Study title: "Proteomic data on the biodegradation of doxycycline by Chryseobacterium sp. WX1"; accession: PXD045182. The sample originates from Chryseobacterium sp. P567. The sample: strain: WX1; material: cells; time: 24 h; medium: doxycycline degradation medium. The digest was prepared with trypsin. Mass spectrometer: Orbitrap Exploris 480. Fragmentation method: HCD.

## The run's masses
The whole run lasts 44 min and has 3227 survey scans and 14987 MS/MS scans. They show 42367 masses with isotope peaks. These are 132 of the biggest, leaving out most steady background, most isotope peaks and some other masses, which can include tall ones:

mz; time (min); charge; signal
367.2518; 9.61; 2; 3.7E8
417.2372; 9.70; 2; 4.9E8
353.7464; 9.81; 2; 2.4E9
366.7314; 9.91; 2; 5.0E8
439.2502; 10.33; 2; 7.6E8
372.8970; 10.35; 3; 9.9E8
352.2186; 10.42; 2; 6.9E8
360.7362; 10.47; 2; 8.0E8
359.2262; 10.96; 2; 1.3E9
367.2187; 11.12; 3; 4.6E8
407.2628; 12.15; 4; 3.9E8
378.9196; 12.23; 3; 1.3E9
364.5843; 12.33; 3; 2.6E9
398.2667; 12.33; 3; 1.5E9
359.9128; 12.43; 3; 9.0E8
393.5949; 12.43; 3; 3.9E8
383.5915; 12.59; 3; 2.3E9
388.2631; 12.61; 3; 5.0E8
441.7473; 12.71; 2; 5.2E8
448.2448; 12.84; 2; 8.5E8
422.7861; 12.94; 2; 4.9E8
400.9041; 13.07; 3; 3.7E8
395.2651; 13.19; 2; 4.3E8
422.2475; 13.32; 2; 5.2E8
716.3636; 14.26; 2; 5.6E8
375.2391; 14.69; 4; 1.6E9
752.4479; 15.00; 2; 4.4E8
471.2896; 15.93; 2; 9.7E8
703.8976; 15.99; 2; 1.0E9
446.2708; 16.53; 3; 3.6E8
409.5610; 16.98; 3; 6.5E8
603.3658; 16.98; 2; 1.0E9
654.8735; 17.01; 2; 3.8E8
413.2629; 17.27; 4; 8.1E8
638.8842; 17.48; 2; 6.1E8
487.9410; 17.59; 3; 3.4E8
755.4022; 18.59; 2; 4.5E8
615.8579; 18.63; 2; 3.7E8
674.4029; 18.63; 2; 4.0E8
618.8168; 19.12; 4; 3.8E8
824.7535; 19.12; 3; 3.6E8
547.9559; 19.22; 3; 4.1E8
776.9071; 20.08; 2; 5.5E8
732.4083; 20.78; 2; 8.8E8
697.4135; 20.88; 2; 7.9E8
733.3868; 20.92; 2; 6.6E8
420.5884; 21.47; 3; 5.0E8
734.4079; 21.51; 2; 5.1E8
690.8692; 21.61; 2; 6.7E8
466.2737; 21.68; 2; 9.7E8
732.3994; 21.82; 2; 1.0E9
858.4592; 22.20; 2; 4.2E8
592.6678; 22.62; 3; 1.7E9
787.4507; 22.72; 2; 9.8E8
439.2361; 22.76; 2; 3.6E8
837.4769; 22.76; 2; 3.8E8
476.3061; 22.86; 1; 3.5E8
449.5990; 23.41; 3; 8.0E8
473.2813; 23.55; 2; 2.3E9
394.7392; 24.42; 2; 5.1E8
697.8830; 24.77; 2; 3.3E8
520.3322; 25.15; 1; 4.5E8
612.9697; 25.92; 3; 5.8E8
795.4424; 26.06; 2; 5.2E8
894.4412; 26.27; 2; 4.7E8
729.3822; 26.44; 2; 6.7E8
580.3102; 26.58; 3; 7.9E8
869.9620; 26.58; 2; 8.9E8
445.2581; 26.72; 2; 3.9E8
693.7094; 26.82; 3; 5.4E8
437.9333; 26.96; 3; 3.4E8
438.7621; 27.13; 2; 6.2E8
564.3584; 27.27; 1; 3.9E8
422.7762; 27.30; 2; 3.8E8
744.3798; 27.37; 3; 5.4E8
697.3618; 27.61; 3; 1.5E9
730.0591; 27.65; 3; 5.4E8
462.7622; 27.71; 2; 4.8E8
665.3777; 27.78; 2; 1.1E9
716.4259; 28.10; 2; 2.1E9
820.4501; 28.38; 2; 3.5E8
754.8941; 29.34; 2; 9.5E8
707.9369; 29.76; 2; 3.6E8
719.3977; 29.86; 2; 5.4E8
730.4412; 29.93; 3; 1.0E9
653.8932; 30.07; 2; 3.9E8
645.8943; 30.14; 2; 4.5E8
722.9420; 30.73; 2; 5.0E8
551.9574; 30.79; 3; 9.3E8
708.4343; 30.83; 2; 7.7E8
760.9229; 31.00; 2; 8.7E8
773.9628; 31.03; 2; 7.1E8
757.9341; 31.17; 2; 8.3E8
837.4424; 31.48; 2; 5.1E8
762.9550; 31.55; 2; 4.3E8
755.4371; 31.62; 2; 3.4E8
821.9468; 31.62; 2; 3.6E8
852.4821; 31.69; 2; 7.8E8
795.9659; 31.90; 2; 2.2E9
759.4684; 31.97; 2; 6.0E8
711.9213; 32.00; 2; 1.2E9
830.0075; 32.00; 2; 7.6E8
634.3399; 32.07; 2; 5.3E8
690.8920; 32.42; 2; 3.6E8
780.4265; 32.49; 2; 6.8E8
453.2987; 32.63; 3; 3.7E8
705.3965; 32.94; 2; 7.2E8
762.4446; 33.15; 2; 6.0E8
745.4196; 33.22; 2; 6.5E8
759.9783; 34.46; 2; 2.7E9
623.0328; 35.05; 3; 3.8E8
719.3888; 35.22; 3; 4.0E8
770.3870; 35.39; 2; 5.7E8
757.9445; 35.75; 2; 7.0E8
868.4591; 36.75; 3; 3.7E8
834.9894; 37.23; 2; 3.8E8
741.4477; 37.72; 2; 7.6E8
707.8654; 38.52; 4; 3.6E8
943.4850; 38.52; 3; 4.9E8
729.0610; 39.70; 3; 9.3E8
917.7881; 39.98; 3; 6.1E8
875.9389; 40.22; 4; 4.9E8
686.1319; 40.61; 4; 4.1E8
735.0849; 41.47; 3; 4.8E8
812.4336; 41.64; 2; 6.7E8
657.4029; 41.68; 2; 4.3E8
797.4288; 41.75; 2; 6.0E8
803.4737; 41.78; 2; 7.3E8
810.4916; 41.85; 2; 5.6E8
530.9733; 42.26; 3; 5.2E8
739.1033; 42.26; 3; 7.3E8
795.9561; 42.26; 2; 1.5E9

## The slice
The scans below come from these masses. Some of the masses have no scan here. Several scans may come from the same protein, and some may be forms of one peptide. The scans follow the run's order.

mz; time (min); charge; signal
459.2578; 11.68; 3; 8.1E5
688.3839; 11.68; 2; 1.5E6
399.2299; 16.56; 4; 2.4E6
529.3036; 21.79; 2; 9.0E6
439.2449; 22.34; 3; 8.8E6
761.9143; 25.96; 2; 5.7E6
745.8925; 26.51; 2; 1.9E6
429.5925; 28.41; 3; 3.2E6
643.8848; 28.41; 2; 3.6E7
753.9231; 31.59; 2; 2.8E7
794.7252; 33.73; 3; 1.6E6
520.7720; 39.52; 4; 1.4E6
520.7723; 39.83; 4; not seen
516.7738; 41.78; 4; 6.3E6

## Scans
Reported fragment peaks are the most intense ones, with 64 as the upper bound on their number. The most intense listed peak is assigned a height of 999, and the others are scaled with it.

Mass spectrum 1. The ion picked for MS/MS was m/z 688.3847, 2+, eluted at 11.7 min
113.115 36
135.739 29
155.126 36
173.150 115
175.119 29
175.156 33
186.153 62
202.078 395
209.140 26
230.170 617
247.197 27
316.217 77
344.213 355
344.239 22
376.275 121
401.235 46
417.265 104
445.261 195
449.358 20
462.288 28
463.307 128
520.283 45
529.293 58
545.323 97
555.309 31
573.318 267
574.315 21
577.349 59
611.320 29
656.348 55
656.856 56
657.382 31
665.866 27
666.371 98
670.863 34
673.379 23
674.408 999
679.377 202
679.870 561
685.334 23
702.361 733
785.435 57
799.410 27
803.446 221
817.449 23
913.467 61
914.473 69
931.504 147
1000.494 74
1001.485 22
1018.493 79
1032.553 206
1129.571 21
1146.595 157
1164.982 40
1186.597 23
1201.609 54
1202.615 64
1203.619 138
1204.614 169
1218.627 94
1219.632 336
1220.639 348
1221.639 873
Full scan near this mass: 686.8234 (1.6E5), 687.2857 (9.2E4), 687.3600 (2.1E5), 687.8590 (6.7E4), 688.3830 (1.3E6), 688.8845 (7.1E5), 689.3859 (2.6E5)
Putative peptide: [TMT6plex]-NTQEPNSK[TMT6plex]
ID confidence: 99%
Competing matches: nothing close
Peaks accounted for:
113.115 36 unassigned
135.739 29 unassigned
155.126 36 unassigned
173.150 115 unassigned
175.119 29 unassigned
175.156 33 unassigned
186.153 62 unassigned
202.078 395 unassigned
209.140 26 unassigned
230.170 617 cleaved tag
247.197 27 unassigned
316.217 77 a1
344.213 355 b1
344.239 22 unassigned
376.275 121 y1
401.235 46 unassigned
417.265 104 a2
445.261 195 b2
449.358 20 unassigned
462.288 28 unassigned
463.307 128 y2
520.283 45 unassigned
529.293 58 unassigned
545.323 97 a3
555.309 31 b3-H2O
573.318 267 b3
574.315 21 unassigned
577.349 59 y3
611.320 29 unassigned
656.348 55 unassigned
656.856 56 unassigned
657.382 31 y4-NH3
665.866 27 unassigned
666.371 98 unassigned
670.863 34 unassigned
673.379 23 unassigned
674.408 999 y4
679.377 202 precursor-H2O++
679.870 561 precursor-NH3++
685.334 23 b4-NH3
702.361 733 b4
785.435 57 y5-H2O
799.410 27 b5
803.446 221 y5
817.449 23 unassigned
913.467 61 unassigned
914.473 69 y6-NH3
931.504 147 y6
1000.494 74 b7
1001.485 22 unassigned
1018.493 79 unassigned
1032.553 206 y7
1129.571 21 unassigned
1146.595 157 unassigned
1164.982 40 unassigned
1186.597 23 unassigned
1201.609 54 unassigned
1202.615 64 unassigned
1203.619 138 unassigned
1204.614 169 unassigned
1218.627 94 unassigned
1219.632 336 unassigned
1220.639 348 unassigned
1221.639 873 unassigned

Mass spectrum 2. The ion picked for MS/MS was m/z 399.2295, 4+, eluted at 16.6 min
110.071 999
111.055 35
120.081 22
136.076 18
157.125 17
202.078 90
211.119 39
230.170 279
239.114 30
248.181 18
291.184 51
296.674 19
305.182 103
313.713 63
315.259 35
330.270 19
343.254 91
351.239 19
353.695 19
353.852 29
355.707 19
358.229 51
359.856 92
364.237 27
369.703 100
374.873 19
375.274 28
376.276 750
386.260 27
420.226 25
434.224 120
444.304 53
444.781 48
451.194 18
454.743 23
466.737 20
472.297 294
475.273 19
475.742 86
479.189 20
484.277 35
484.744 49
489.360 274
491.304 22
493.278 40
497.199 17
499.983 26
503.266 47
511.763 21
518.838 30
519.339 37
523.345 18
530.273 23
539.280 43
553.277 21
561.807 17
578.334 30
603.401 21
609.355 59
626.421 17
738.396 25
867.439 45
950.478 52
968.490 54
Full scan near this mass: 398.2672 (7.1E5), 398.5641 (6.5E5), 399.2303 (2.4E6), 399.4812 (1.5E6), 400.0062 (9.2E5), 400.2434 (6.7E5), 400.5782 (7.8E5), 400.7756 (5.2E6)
Putative peptide: [TMT6plex]-LEHEETHIK[TMT6plex]
ID confidence: 99%
Competing matches: nothing close
Peaks accounted for:
110.071 999 immonium H
111.055 35 unassigned
120.081 22 unassigned
136.076 18 unassigned
157.125 17 unassigned
202.078 90 unassigned
211.119 39 internal TH-CO
230.170 279 cleaved tag
239.114 30 internal TH
248.181 18 unassigned
291.184 51 unassigned
296.674 19 unassigned
305.182 103 b3++
313.713 63 y3++
315.259 35 a1
330.270 19 unassigned
343.254 91 b1
351.239 19 unassigned
353.695 19 unassigned
353.852 29 unassigned
355.707 19 unassigned
358.229 51 unassigned
359.856 92 unassigned
364.237 27 y4++
369.703 100 b4++
374.873 19 y7+++
375.274 28 unassigned
376.276 750 y1
386.260 27 unassigned
420.226 25 unassigned
434.224 120 b5++
444.304 53 a2
444.781 48 unassigned
451.194 18 unassigned
454.743 23 unassigned
466.737 20 unassigned
472.297 294 b2
475.273 19 unassigned
475.742 86 b6-H2O++
479.189 20 unassigned
484.277 35 y6-H2O++
484.744 49 b6++
489.360 274 y2
491.304 22 unassigned
493.278 40 y6++
497.199 17 internal HEET
499.983 26 unassigned
503.266 47 unassigned
511.763 21 unassigned
518.838 30 unassigned
519.339 37 unassigned
523.345 18 unassigned
530.273 23 unassigned
539.280 43 unassigned
553.277 21 b7++
561.807 17 y7++
578.334 30 unassigned
603.401 21 unassigned
609.355 59 b3
626.421 17 y3
738.396 25 b4
867.439 45 b5
950.478 52 b6-H2O
968.490 54 b6

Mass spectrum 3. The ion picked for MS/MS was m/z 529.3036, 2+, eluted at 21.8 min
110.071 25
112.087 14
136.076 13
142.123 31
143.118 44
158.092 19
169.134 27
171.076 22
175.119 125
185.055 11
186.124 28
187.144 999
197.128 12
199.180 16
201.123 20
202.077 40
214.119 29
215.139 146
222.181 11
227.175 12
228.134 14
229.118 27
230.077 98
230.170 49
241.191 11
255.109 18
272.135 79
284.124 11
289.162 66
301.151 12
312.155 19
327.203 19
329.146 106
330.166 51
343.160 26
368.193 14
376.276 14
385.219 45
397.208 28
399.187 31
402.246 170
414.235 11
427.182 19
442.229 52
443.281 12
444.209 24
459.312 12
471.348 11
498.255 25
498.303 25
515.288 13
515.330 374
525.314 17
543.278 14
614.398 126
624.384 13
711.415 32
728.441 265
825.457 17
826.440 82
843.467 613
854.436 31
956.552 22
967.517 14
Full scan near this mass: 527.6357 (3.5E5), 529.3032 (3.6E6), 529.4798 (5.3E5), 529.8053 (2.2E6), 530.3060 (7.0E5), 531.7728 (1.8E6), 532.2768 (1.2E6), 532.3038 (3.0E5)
Putative peptide: TLDNVLINR
ID confidence: 99%
Competing matches: nothing close
Peaks accounted for:
110.071 25 unassigned
112.087 14 immonium R-NH3
136.076 13 unassigned
142.123 31 unassigned
143.118 44 unassigned
158.092 19 y1-NH3
169.134 27 unassigned
171.076 22 unassigned
175.119 125 y1
185.055 11 unassigned
186.124 28 internal NV-CO
187.144 999 a2
197.128 12 b2-H2O
199.180 16 internal LI-CO
201.123 20 internal LD-CO
202.077 40 unassigned
214.119 29 internal NV
215.139 146 b2
222.181 11 unassigned
227.175 12 internal LI
228.134 14 internal IN
229.118 27 internal LD
230.077 98 internal DN
230.170 49 unassigned
241.191 11 unassigned
255.109 18 unassigned
272.135 79 y2-NH3
284.124 11 unassigned
289.162 66 y2
301.151 12 unassigned
312.155 19 b3-H2O
327.203 19 internal NVL
329.146 106 internal DNV
330.166 51 b3
343.160 26 internal LDN
368.193 14 unassigned
376.276 14 unassigned
385.219 45 y3-NH3
397.208 28 unassigned
399.187 31 unassigned
402.246 170 y3
414.235 11 unassigned
427.182 19 b4-NH3
442.229 52 internal LDNV
443.281 12 unassigned
444.209 24 b4
459.312 12 unassigned
471.348 11 unassigned
498.255 25 unassigned
498.303 25 y4-NH3
515.288 13 unassigned
515.330 374 y4
525.314 17 unassigned
543.278 14 b5
614.398 126 y5
624.384 13 unassigned
711.415 32 y6-NH3
728.441 265 y6
825.457 17 y7-H2O
826.440 82 y7-NH3
843.467 613 y7
854.436 31 unassigned
956.552 22 y8
967.517 14 unassigned

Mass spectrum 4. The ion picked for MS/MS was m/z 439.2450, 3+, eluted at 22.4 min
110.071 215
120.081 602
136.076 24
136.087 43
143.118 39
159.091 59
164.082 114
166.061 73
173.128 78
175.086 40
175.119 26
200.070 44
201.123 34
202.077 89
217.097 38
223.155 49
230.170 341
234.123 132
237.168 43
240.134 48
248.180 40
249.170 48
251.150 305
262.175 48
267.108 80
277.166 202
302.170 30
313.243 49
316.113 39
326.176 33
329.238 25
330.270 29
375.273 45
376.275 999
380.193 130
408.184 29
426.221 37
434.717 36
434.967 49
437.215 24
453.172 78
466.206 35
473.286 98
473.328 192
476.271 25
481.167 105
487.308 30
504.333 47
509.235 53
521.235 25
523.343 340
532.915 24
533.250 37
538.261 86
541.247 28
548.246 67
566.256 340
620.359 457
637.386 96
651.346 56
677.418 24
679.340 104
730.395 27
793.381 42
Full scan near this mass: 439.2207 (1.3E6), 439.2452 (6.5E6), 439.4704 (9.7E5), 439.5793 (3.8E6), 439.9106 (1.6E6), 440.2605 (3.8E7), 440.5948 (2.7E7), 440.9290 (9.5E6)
Putative peptide: LHEEGLNFK[TMT6plex]
ID confidence: 99%
Competing matches: nothing close
Peaks accounted for:
110.071 215 immonium H
120.081 602 immonium F
136.076 24 unassigned
136.087 43 unassigned
143.118 39 unassigned
159.091 59 unassigned
164.082 114 unassigned
166.061 73 unassigned
173.128 78 unassigned
175.086 40 unassigned
175.119 26 unassigned
200.070 44 unassigned
201.123 34 unassigned
202.077 89 unassigned
217.097 38 unassigned
223.155 49 a2
230.170 341 cleaved tag
234.123 132 unassigned
237.168 43 unassigned
240.134 48 unassigned
248.180 40 unassigned
249.170 48 unassigned
251.150 305 b2
262.175 48 y2++
267.108 80 internal HE
277.166 202 unassigned
302.170 30 unassigned
313.243 49 unassigned
316.113 39 internal EEG
326.176 33 unassigned
329.238 25 unassigned
330.270 29 unassigned
375.273 45 unassigned
376.275 999 y1
380.193 130 b3
408.184 29 unassigned
426.221 37 unassigned
434.717 36 unassigned
434.967 49 unassigned
437.215 24 unassigned
453.172 78 internal HEEG
466.206 35 unassigned
473.286 98 unassigned
473.328 192 unassigned
476.271 25 unassigned
481.167 105 unassigned
487.308 30 unassigned
504.333 47 unassigned
509.235 53 b4
521.235 25 unassigned
523.343 340 y2
532.915 24 unassigned
533.250 37 unassigned
538.261 86 a5
541.247 28 unassigned
548.246 67 b5-H2O
566.256 340 b5
620.359 457 y3-NH3
637.386 96 y3
651.346 56 a6
677.418 24 unassigned
679.340 104 b6
730.395 27 unassigned
793.381 42 b7

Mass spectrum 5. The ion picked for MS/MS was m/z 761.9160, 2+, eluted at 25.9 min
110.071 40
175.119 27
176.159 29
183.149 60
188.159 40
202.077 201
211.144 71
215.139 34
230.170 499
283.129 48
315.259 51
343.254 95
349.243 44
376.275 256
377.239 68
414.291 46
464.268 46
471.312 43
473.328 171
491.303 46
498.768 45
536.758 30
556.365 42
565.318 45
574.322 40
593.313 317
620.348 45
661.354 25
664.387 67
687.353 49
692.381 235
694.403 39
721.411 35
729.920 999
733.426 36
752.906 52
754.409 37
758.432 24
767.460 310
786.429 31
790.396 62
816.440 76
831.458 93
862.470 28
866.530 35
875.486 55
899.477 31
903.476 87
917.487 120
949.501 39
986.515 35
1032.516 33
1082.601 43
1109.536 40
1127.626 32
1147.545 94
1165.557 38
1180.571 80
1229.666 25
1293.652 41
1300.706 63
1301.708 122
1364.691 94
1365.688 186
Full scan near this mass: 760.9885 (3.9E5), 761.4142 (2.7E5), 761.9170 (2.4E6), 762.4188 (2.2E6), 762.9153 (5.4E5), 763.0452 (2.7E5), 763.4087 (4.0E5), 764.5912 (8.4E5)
Putative peptide: [TMT6plex]-FSEVPNM[Oxidation]PK[TMT6plex]
ID confidence: 90%
Competing matches: nothing close
Peaks accounted for:
110.071 40 unassigned
175.119 27 unassigned
176.159 29 unassigned
183.149 60 unassigned
188.159 40 unassigned
202.077 201 unassigned
211.144 71 unassigned
215.139 34 unassigned
230.170 499 cleaved tag
283.129 48 unassigned
315.259 51 unassigned
343.254 95 unassigned
349.243 44 a1
376.275 256 y1
377.239 68 b1
414.291 46 unassigned
464.268 46 b2
471.312 43 unassigned
473.328 171 y2
491.303 46 unassigned
498.768 45 unassigned
536.758 30 unassigned
556.365 42 y3-CH4SO
565.318 45 a3
574.322 40 unassigned
593.313 317 b3
620.348 45 unassigned
661.354 25 unassigned
664.387 67 a4
687.353 49 unassigned
692.381 235 b4
694.403 39 unassigned
721.411 35 unassigned
729.920 999 precursor-CH4SO++
733.426 36 unassigned
752.906 52 unassigned
754.409 37 unassigned
758.432 24 unassigned
767.460 310 y5-CH4SO
786.429 31 unassigned
790.396 62 unassigned
816.440 76 unassigned
831.458 93 y5
862.470 28 unassigned
866.530 35 y6-CH4SO
875.486 55 a6
899.477 31 unassigned
903.476 87 b6
917.487 120 unassigned
949.501 39 unassigned
986.515 35 b7-CH4SO
1032.516 33 unassigned
1082.601 43 y8-CH4SO
1109.536 40 unassigned
1127.626 32 unassigned
1147.545 94 unassigned
1165.557 38 unassigned
1180.571 80 unassigned
1229.666 25 unassigned
1293.652 41 unassigned
1300.706 63 unassigned
1301.708 122 unassigned
1364.691 94 unassigned
1365.688 186 unassigned

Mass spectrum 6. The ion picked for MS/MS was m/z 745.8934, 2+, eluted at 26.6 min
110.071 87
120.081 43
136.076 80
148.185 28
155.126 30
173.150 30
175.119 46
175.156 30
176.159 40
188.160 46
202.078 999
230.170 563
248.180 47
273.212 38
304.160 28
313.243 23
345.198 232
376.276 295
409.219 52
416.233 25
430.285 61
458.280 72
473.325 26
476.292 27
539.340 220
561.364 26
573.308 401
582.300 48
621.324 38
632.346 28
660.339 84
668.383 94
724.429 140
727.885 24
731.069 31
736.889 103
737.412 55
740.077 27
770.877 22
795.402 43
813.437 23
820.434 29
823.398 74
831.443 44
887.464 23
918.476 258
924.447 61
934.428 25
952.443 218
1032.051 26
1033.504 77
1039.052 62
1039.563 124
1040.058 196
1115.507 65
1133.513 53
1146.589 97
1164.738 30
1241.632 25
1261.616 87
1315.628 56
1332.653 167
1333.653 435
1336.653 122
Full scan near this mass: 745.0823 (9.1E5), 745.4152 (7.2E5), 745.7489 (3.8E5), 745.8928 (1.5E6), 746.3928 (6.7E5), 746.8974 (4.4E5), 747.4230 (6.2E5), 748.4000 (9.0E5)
Putative peptide: [TMT6plex]-DLN[Deamidated]SYEYK[TMT6plex]
ID confidence: 99%
Competing matches: nothing close
Peaks accounted for:
110.071 87 unassigned
120.081 43 unassigned
136.076 80 immonium Y
148.185 28 unassigned
155.126 30 unassigned
173.150 30 unassigned
175.119 46 unassigned
175.156 30 unassigned
176.159 40 unassigned
188.160 46 unassigned
202.078 999 unassigned
230.170 563 cleaved tag
248.180 47 unassigned
273.212 38 unassigned
304.160 28 unassigned
313.243 23 unassigned
345.198 232 b1
376.276 295 y1
409.219 52 unassigned
416.233 25 unassigned
430.285 61 a2
458.280 72 b2
473.325 26 unassigned
476.292 27 unassigned
539.340 220 y2
561.364 26 unassigned
573.308 401 b3
582.300 48 unassigned
621.324 38 unassigned
632.346 28 a4
660.339 84 b4
668.383 94 y3
724.429 140 unassigned
727.885 24 unassigned
731.069 31 unassigned
736.889 103 precursor-H2O++
737.412 55 unassigned
740.077 27 unassigned
770.877 22 unassigned
795.402 43 unassigned
813.437 23 y4-H2O
820.434 29 unassigned
823.398 74 b5
831.443 44 y4
887.464 23 unassigned
918.476 258 y5
924.447 61 a6
934.428 25 b6-H2O
952.443 218 b6
1032.051 26 unassigned
1033.504 77 y6
1039.052 62 unassigned
1039.563 124 unassigned
1040.058 196 unassigned
1115.507 65 b7
1133.513 53 unassigned
1146.589 97 y7
1164.738 30 unassigned
1241.632 25 unassigned
1261.616 87 unassigned
1315.628 56 unassigned
1332.653 167 unassigned
1333.653 435 unassigned
1336.653 122 unassigned

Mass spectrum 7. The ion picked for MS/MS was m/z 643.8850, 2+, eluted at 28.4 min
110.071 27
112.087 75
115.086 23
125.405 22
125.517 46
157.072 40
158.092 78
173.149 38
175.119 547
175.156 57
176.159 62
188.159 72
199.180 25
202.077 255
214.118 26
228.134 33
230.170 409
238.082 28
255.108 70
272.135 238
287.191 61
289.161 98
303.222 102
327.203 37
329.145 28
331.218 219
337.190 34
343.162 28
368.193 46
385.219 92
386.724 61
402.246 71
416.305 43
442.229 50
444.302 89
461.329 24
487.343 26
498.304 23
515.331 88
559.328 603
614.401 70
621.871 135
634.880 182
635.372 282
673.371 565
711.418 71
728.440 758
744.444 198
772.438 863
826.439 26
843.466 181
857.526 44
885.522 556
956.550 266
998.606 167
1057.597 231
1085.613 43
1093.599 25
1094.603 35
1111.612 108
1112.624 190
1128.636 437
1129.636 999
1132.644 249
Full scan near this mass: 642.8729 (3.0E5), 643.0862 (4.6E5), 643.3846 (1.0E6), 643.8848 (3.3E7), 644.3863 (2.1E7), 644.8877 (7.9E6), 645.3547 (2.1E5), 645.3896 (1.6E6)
Relative to scan 3, the neutral mass is about 229.16 Da heavier. Recurring here: that scan's y1, y2, y3, y4, y5, y6, y7 and y8. Moved by the same mass: scan 3's b2 to 444.302, b3 to 559.328, b4 to 673.371, b5 to 772.438.
Putative peptide: [TMT6plex]-TLDNVLINR
ID confidence: 99%
Competing matches: nothing close
Peaks accounted for:
110.071 27 unassigned
112.087 75 immonium R-NH3
115.086 23 unassigned
125.405 22 unassigned
125.517 46 unassigned
157.072 40 unassigned
158.092 78 y1-NH3
173.149 38 unassigned
175.119 547 y1
175.156 57 unassigned
176.159 62 unassigned
188.159 72 unassigned
199.180 25 unassigned
202.077 255 unassigned
214.118 26 internal NV
228.134 33 internal IN
230.170 409 cleaved tag
238.082 28 unassigned
255.108 70 unassigned
272.135 238 y2-NH3
287.191 61 unassigned
289.161 98 y2
303.222 102 a1
327.203 37 internal NVL
329.145 28 internal DNV
331.218 219 b1
337.190 34 unassigned
343.162 28 internal LDN
368.193 46 unassigned
385.219 92 y3-NH3
386.724 61 unassigned
402.246 71 y3
416.305 43 a2
442.229 50 internal LDNV
444.302 89 b2
461.329 24 unassigned
487.343 26 unassigned
498.304 23 y4-NH3
515.331 88 y4
559.328 603 b3
614.401 70 y5
621.871 135 unassigned
634.880 182 precursor-H2O++
635.372 282 precursor-NH3++
673.371 565 b4
711.418 71 y6-NH3
728.440 758 y6
744.444 198 a5
772.438 863 b5
826.439 26 y7-NH3
843.466 181 y7
857.526 44 a6
885.522 556 b6
956.550 266 y8
998.606 167 b7
1057.597 231 unassigned
1085.613 43 unassigned
1093.599 25 unassigned
1094.603 35 unassigned
1111.612 108 unassigned
1112.624 190 unassigned
1128.636 437 unassigned
1129.636 999 unassigned
1132.644 249 unassigned

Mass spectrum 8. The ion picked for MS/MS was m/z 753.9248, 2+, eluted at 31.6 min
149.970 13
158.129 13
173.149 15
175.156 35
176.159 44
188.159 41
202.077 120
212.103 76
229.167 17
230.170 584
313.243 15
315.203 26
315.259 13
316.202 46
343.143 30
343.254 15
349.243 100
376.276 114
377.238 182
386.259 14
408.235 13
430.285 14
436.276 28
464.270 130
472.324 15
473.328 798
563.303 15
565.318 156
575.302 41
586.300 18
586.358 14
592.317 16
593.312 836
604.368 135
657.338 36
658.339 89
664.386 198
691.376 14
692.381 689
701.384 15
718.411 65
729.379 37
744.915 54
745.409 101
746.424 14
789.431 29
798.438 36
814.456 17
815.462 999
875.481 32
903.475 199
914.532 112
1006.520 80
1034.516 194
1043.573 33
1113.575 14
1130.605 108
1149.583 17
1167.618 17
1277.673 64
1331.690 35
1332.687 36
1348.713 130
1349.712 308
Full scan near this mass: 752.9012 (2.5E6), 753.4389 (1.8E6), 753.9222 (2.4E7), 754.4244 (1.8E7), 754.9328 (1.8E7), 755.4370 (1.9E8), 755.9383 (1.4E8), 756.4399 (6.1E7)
Against scan 5, the neutral mass is about 15.98 Da lighter. Shared peaks include scan 5's b1, b2, b3, b4, b6, y1 and y2. Moved by the same mass: scan 5's y5 to 815.462.
Putative peptide: [TMT6plex]-FSEVPNMPK[TMT6plex]
ID confidence: 99%
Competing matches: nothing close
Peaks accounted for:
149.970 13 unassigned
158.129 13 unassigned
173.149 15 unassigned
175.156 35 unassigned
176.159 44 unassigned
188.159 41 unassigned
202.077 120 unassigned
212.103 76 internal PN
229.167 17 unassigned
230.170 584 cleaved tag
313.243 15 unassigned
315.203 26 unassigned
315.259 13 unassigned
316.202 46 unassigned
343.143 30 internal PNM
343.254 15 unassigned
349.243 100 a1
376.276 114 y1
377.238 182 b1
386.259 14 unassigned
408.235 13 y5++
430.285 14 unassigned
436.276 28 a2
464.270 130 b2
472.324 15 unassigned
473.328 798 y2
563.303 15 unassigned
565.318 156 a3
575.302 41 b3-H2O
586.300 18 unassigned
586.358 14 y3-H2O
592.317 16 unassigned
593.312 836 b3
604.368 135 y3
657.338 36 unassigned
658.339 89 unassigned
664.386 198 a4
691.376 14 unassigned
692.381 689 b4
701.384 15 y4-NH3
718.411 65 y4
729.379 37 unassigned
744.915 54 precursor-H2O++
745.409 101 precursor-NH3++
746.424 14 unassigned
789.431 29 b5
798.438 36 y5-NH3
814.456 17 unassigned
815.462 999 y5
875.481 32 a6
903.475 199 b6
914.532 112 y6
1006.520 80 a7
1034.516 194 b7
1043.573 33 y7
1113.575 14 unassigned
1130.605 108 y8
1149.583 17 unassigned
1167.618 17 unassigned
1277.673 64 unassigned
1331.690 35 unassigned
1332.687 36 unassigned
1348.713 130 unassigned
1349.712 308 unassigned

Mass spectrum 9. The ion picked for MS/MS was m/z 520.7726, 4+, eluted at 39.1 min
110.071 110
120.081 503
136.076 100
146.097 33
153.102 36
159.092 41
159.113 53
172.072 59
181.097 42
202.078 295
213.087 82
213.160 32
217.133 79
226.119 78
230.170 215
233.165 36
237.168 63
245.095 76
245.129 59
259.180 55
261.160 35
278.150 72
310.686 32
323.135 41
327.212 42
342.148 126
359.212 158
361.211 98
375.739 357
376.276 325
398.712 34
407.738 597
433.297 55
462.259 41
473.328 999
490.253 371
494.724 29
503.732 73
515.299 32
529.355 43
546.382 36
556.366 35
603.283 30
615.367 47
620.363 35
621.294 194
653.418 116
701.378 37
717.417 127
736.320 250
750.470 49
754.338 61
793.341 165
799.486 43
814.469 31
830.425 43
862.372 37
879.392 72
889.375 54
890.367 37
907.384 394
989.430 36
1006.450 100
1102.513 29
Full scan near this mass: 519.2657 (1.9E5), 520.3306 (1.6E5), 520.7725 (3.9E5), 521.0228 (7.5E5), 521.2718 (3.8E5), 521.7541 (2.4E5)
Putative peptide: [TMT6plex]-MEMDGNVLFPPM[Oxidation]PK[TMT6plex]
ID confidence: 99%
Competing matches: nothing close
Peaks accounted for:
110.071 110 unassigned
120.081 503 immonium F
136.076 100 unassigned
146.097 33 unassigned
153.102 36 unassigned
159.092 41 unassigned
159.113 53 unassigned
172.072 59 internal GN
181.097 42 unassigned
202.078 295 unassigned
213.087 82 unassigned
213.160 32 internal VL
217.133 79 internal FP-CO
226.119 78 unassigned
230.170 215 cleaved tag
233.165 36 internal LF-CO
237.168 63 y2++
245.095 76 internal PM[Oxidation]
245.129 59 internal FP
259.180 55 unassigned
261.160 35 internal LF
278.150 72 unassigned
310.686 32 y3++
323.135 41 unassigned
327.212 42 y4-CH4SO++
342.148 126 internal PPM[Oxidation]
359.212 158 y4++
361.211 98 b1
375.739 357 y5-CH4SO++
376.276 325 y1
398.712 34 unassigned
407.738 597 y5++
433.297 55 unassigned
462.259 41 a2
473.328 999 y2
490.253 371 b2
494.724 29 unassigned
503.732 73 unassigned
515.299 32 unassigned
529.355 43 unassigned
546.382 36 unassigned
556.366 35 y3-CH4SO
603.283 30 b3-H2O
615.367 47 unassigned
620.363 35 y3
621.294 194 b3
653.418 116 y4-CH4SO
701.378 37 unassigned
717.417 127 y4
736.320 250 b4
750.470 49 y5-CH4SO
754.338 61 unassigned
793.341 165 b5
799.486 43 unassigned
814.469 31 y5
830.425 43 unassigned
862.372 37 unassigned
879.392 72 a6
889.375 54 b6-H2O
890.367 37 b6-NH3
907.384 394 b6
989.430 36 b7-NH3
1006.450 100 b7
1102.513 29 b8-NH3

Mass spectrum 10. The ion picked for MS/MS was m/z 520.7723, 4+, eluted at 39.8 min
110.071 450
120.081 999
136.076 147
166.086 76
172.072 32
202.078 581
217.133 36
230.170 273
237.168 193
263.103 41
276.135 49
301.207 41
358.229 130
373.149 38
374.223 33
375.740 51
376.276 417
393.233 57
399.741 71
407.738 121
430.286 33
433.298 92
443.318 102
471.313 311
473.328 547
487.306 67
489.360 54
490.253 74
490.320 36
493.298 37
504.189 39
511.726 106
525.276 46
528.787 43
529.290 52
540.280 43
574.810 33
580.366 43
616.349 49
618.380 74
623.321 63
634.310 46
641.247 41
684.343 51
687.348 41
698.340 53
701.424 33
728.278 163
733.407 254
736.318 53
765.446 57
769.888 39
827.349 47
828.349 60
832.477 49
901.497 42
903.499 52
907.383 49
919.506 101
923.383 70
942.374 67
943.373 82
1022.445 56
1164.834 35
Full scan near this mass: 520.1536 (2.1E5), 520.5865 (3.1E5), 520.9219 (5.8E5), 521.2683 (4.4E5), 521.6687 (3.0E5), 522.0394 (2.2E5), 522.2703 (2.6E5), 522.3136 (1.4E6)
The same precursor as scan 9. A modification may sit on another residue here, which would move the fragments between the two sites. The peaks in common include that scan's b2, y1, y2 and y2++.
Putative peptide: [TMT6plex]-MEM[Oxidation]DGNVLFPPMPK[TMT6plex]
ID confidence: 90%
Competing matches: nothing close
Peaks accounted for:
110.071 450 unassigned
120.081 999 immonium F
136.076 147 unassigned
166.086 76 unassigned
172.072 32 unassigned
202.078 581 unassigned
217.133 36 unassigned
230.170 273 cleaved tag
237.168 193 y2++
263.103 41 unassigned
276.135 49 unassigned
301.207 41 unassigned
358.229 130 unassigned
373.149 38 unassigned
374.223 33 unassigned
375.740 51 unassigned
376.276 417 y1
393.233 57 unassigned
399.741 71 y5++
407.738 121 unassigned
430.286 33 unassigned
433.298 92 unassigned
443.318 102 unassigned
471.313 311 unassigned
473.328 547 y2
487.306 67 unassigned
489.360 54 unassigned
490.253 74 b2
490.320 36 unassigned
493.298 37 unassigned
504.189 39 unassigned
511.726 106 unassigned
525.276 46 unassigned
528.787 43 unassigned
529.290 52 unassigned
540.280 43 unassigned
574.810 33 unassigned
580.366 43 unassigned
616.349 49 unassigned
618.380 74 unassigned
623.321 63 unassigned
634.310 46 unassigned
641.247 41 unassigned
684.343 51 unassigned
687.348 41 unassigned
698.340 53 unassigned
701.424 33 y4
728.278 163 unassigned
733.407 254 unassigned
736.318 53 unassigned
765.446 57 unassigned
769.888 39 unassigned
827.349 47 unassigned
828.349 60 unassigned
832.477 49 unassigned
901.497 42 unassigned
903.499 52 unassigned
907.383 49 unassigned
919.506 101 unassigned
923.383 70 b6
942.374 67 unassigned
943.373 82 unassigned
1022.445 56 b7
1164.834 35 unassigned

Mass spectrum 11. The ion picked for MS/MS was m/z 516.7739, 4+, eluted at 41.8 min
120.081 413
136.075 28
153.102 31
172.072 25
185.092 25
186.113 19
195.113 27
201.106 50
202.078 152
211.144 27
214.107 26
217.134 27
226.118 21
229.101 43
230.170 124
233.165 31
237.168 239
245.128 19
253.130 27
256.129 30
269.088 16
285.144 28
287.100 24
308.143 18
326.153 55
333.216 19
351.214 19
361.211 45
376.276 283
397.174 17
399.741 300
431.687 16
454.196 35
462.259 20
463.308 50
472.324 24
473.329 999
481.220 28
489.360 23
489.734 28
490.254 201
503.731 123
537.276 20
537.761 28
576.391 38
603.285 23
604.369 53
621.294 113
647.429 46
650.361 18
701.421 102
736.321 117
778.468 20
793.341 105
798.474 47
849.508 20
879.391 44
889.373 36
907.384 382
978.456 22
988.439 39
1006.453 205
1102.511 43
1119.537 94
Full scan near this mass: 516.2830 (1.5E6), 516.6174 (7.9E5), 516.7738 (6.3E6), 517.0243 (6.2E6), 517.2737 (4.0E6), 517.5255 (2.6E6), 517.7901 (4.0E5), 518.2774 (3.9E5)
Compared with scan 10, this peptide measures about 15.99 Da lighter. Recurring here: scan 10's b2, y1, y2, y2++, y4 and y5++. Shifted by that mass: scan 10's b6 to 907.384, b7 to 1006.453.
Putative peptide: [TMT6plex]-MEMDGNVLFPPMPK[TMT6plex]
ID confidence: 99%
Competing matches: nothing close
Peaks accounted for:
120.081 413 immonium F
136.075 28 unassigned
153.102 31 unassigned
172.072 25 internal GN
185.092 25 unassigned
186.113 19 unassigned
195.113 27 internal PP
201.106 50 internal PM-CO
202.078 152 unassigned
211.144 27 unassigned
214.107 26 unassigned
217.134 27 internal FP-CO
226.118 21 unassigned
229.101 43 internal PM
230.170 124 cleaved tag
233.165 31 unassigned
237.168 239 y2++
245.128 19 internal FP
253.130 27 unassigned
256.129 30 unassigned
269.088 16 unassigned
285.144 28 unassigned
287.100 24 internal DGN
308.143 18 unassigned
326.153 55 internal PPM
333.216 19 a1
351.214 19 y4++
361.211 45 b1
376.276 283 y1
397.174 17 unassigned
399.741 300 y5++
431.687 16 unassigned
454.196 35 unassigned
462.259 20 a2
463.308 50 unassigned
472.324 24 unassigned
473.329 999 y2
481.220 28 unassigned
489.360 23 unassigned
489.734 28 unassigned
490.254 201 b2
503.731 123 unassigned
537.276 20 unassigned
537.761 28 unassigned
576.391 38 unassigned
603.285 23 b3-H2O
604.369 53 y3
621.294 113 b3
647.429 46 unassigned
650.361 18 unassigned
701.421 102 y4
736.321 117 b4
778.468 20 unassigned
793.341 105 b5
798.474 47 y5
849.508 20 unassigned
879.391 44 a6
889.373 36 b6-H2O
907.384 382 b6
978.456 22 a7
988.439 39 b7-H2O
1006.453 205 b7
1102.511 43 b8-NH3
1119.537 94 b8

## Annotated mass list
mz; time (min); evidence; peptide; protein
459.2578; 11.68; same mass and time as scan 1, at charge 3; [TMT6plex]-NTQEPNSK[TMT6plex]; Prevent-host-death protein (A0A411DHI6)
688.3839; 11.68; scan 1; [TMT6plex]-NTQEPNSK[TMT6plex]; Prevent-host-death protein (A0A411DHI6)
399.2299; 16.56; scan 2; [TMT6plex]-LEHEETHIK[TMT6plex]; Bifunctional nuclease family protein (A0A411DIA6)
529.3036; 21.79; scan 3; TLDNVLINR; Prevent-host-death protein (A0A411DHI6)
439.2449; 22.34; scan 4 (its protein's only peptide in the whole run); LHEEGLNFK[TMT6plex]; Bifunctional (P)ppGpp synthetase/guanosine-3',5'-bis(Diphosphate) 3'-pyrophosphohydrolase (A0A411DM37) (rests on one peptide)
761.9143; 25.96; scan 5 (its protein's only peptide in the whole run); [TMT6plex]-FSEVPNM[Oxidation]PK[TMT6plex]; Class A beta-lactamase-related serine hydrolase (A0A411DHR3) (rests on one peptide)
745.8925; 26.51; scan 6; [TMT6plex]-DLN[Deamidated]SYEYK[TMT6plex]; Prevent-host-death protein (A0A411DHI6)
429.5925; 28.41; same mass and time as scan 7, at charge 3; [TMT6plex]-TLDNVLINR; Prevent-host-death protein (A0A411DHI6)
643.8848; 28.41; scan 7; [TMT6plex]-TLDNVLINR; Prevent-host-death protein (A0A411DHI6)
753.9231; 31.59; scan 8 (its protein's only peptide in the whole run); [TMT6plex]-FSEVPNMPK[TMT6plex]; Class A beta-lactamase-related serine hydrolase (A0A411DHR3) (rests on one peptide)
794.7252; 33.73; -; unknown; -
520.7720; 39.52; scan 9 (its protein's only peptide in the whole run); [TMT6plex]-MEMDGNVLFPPM[Oxidation]PK[TMT6plex]; Damage-inducible protein DinB (A0A411DMR8) (rests on one peptide)
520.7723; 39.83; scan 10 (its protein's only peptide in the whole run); [TMT6plex]-MEM[Oxidation]DGNVLFPPMPK[TMT6plex]; Damage-inducible protein DinB (A0A411DMR8) (rests on one peptide)
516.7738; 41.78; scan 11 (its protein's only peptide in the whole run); [TMT6plex]-MEMDGNVLFPPMPK[TMT6plex]; Damage-inducible protein DinB (A0A411DMR8) (rests on one peptide)

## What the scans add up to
- Scans 1, 3, 6 and 7: 3 peptides of Prevent-host-death protein (EU348_00995, A0A411DHI6, Chryseobacterium indologenes). These scans cover residues 8-15, 53-61 and 84-91 of its 119 residues.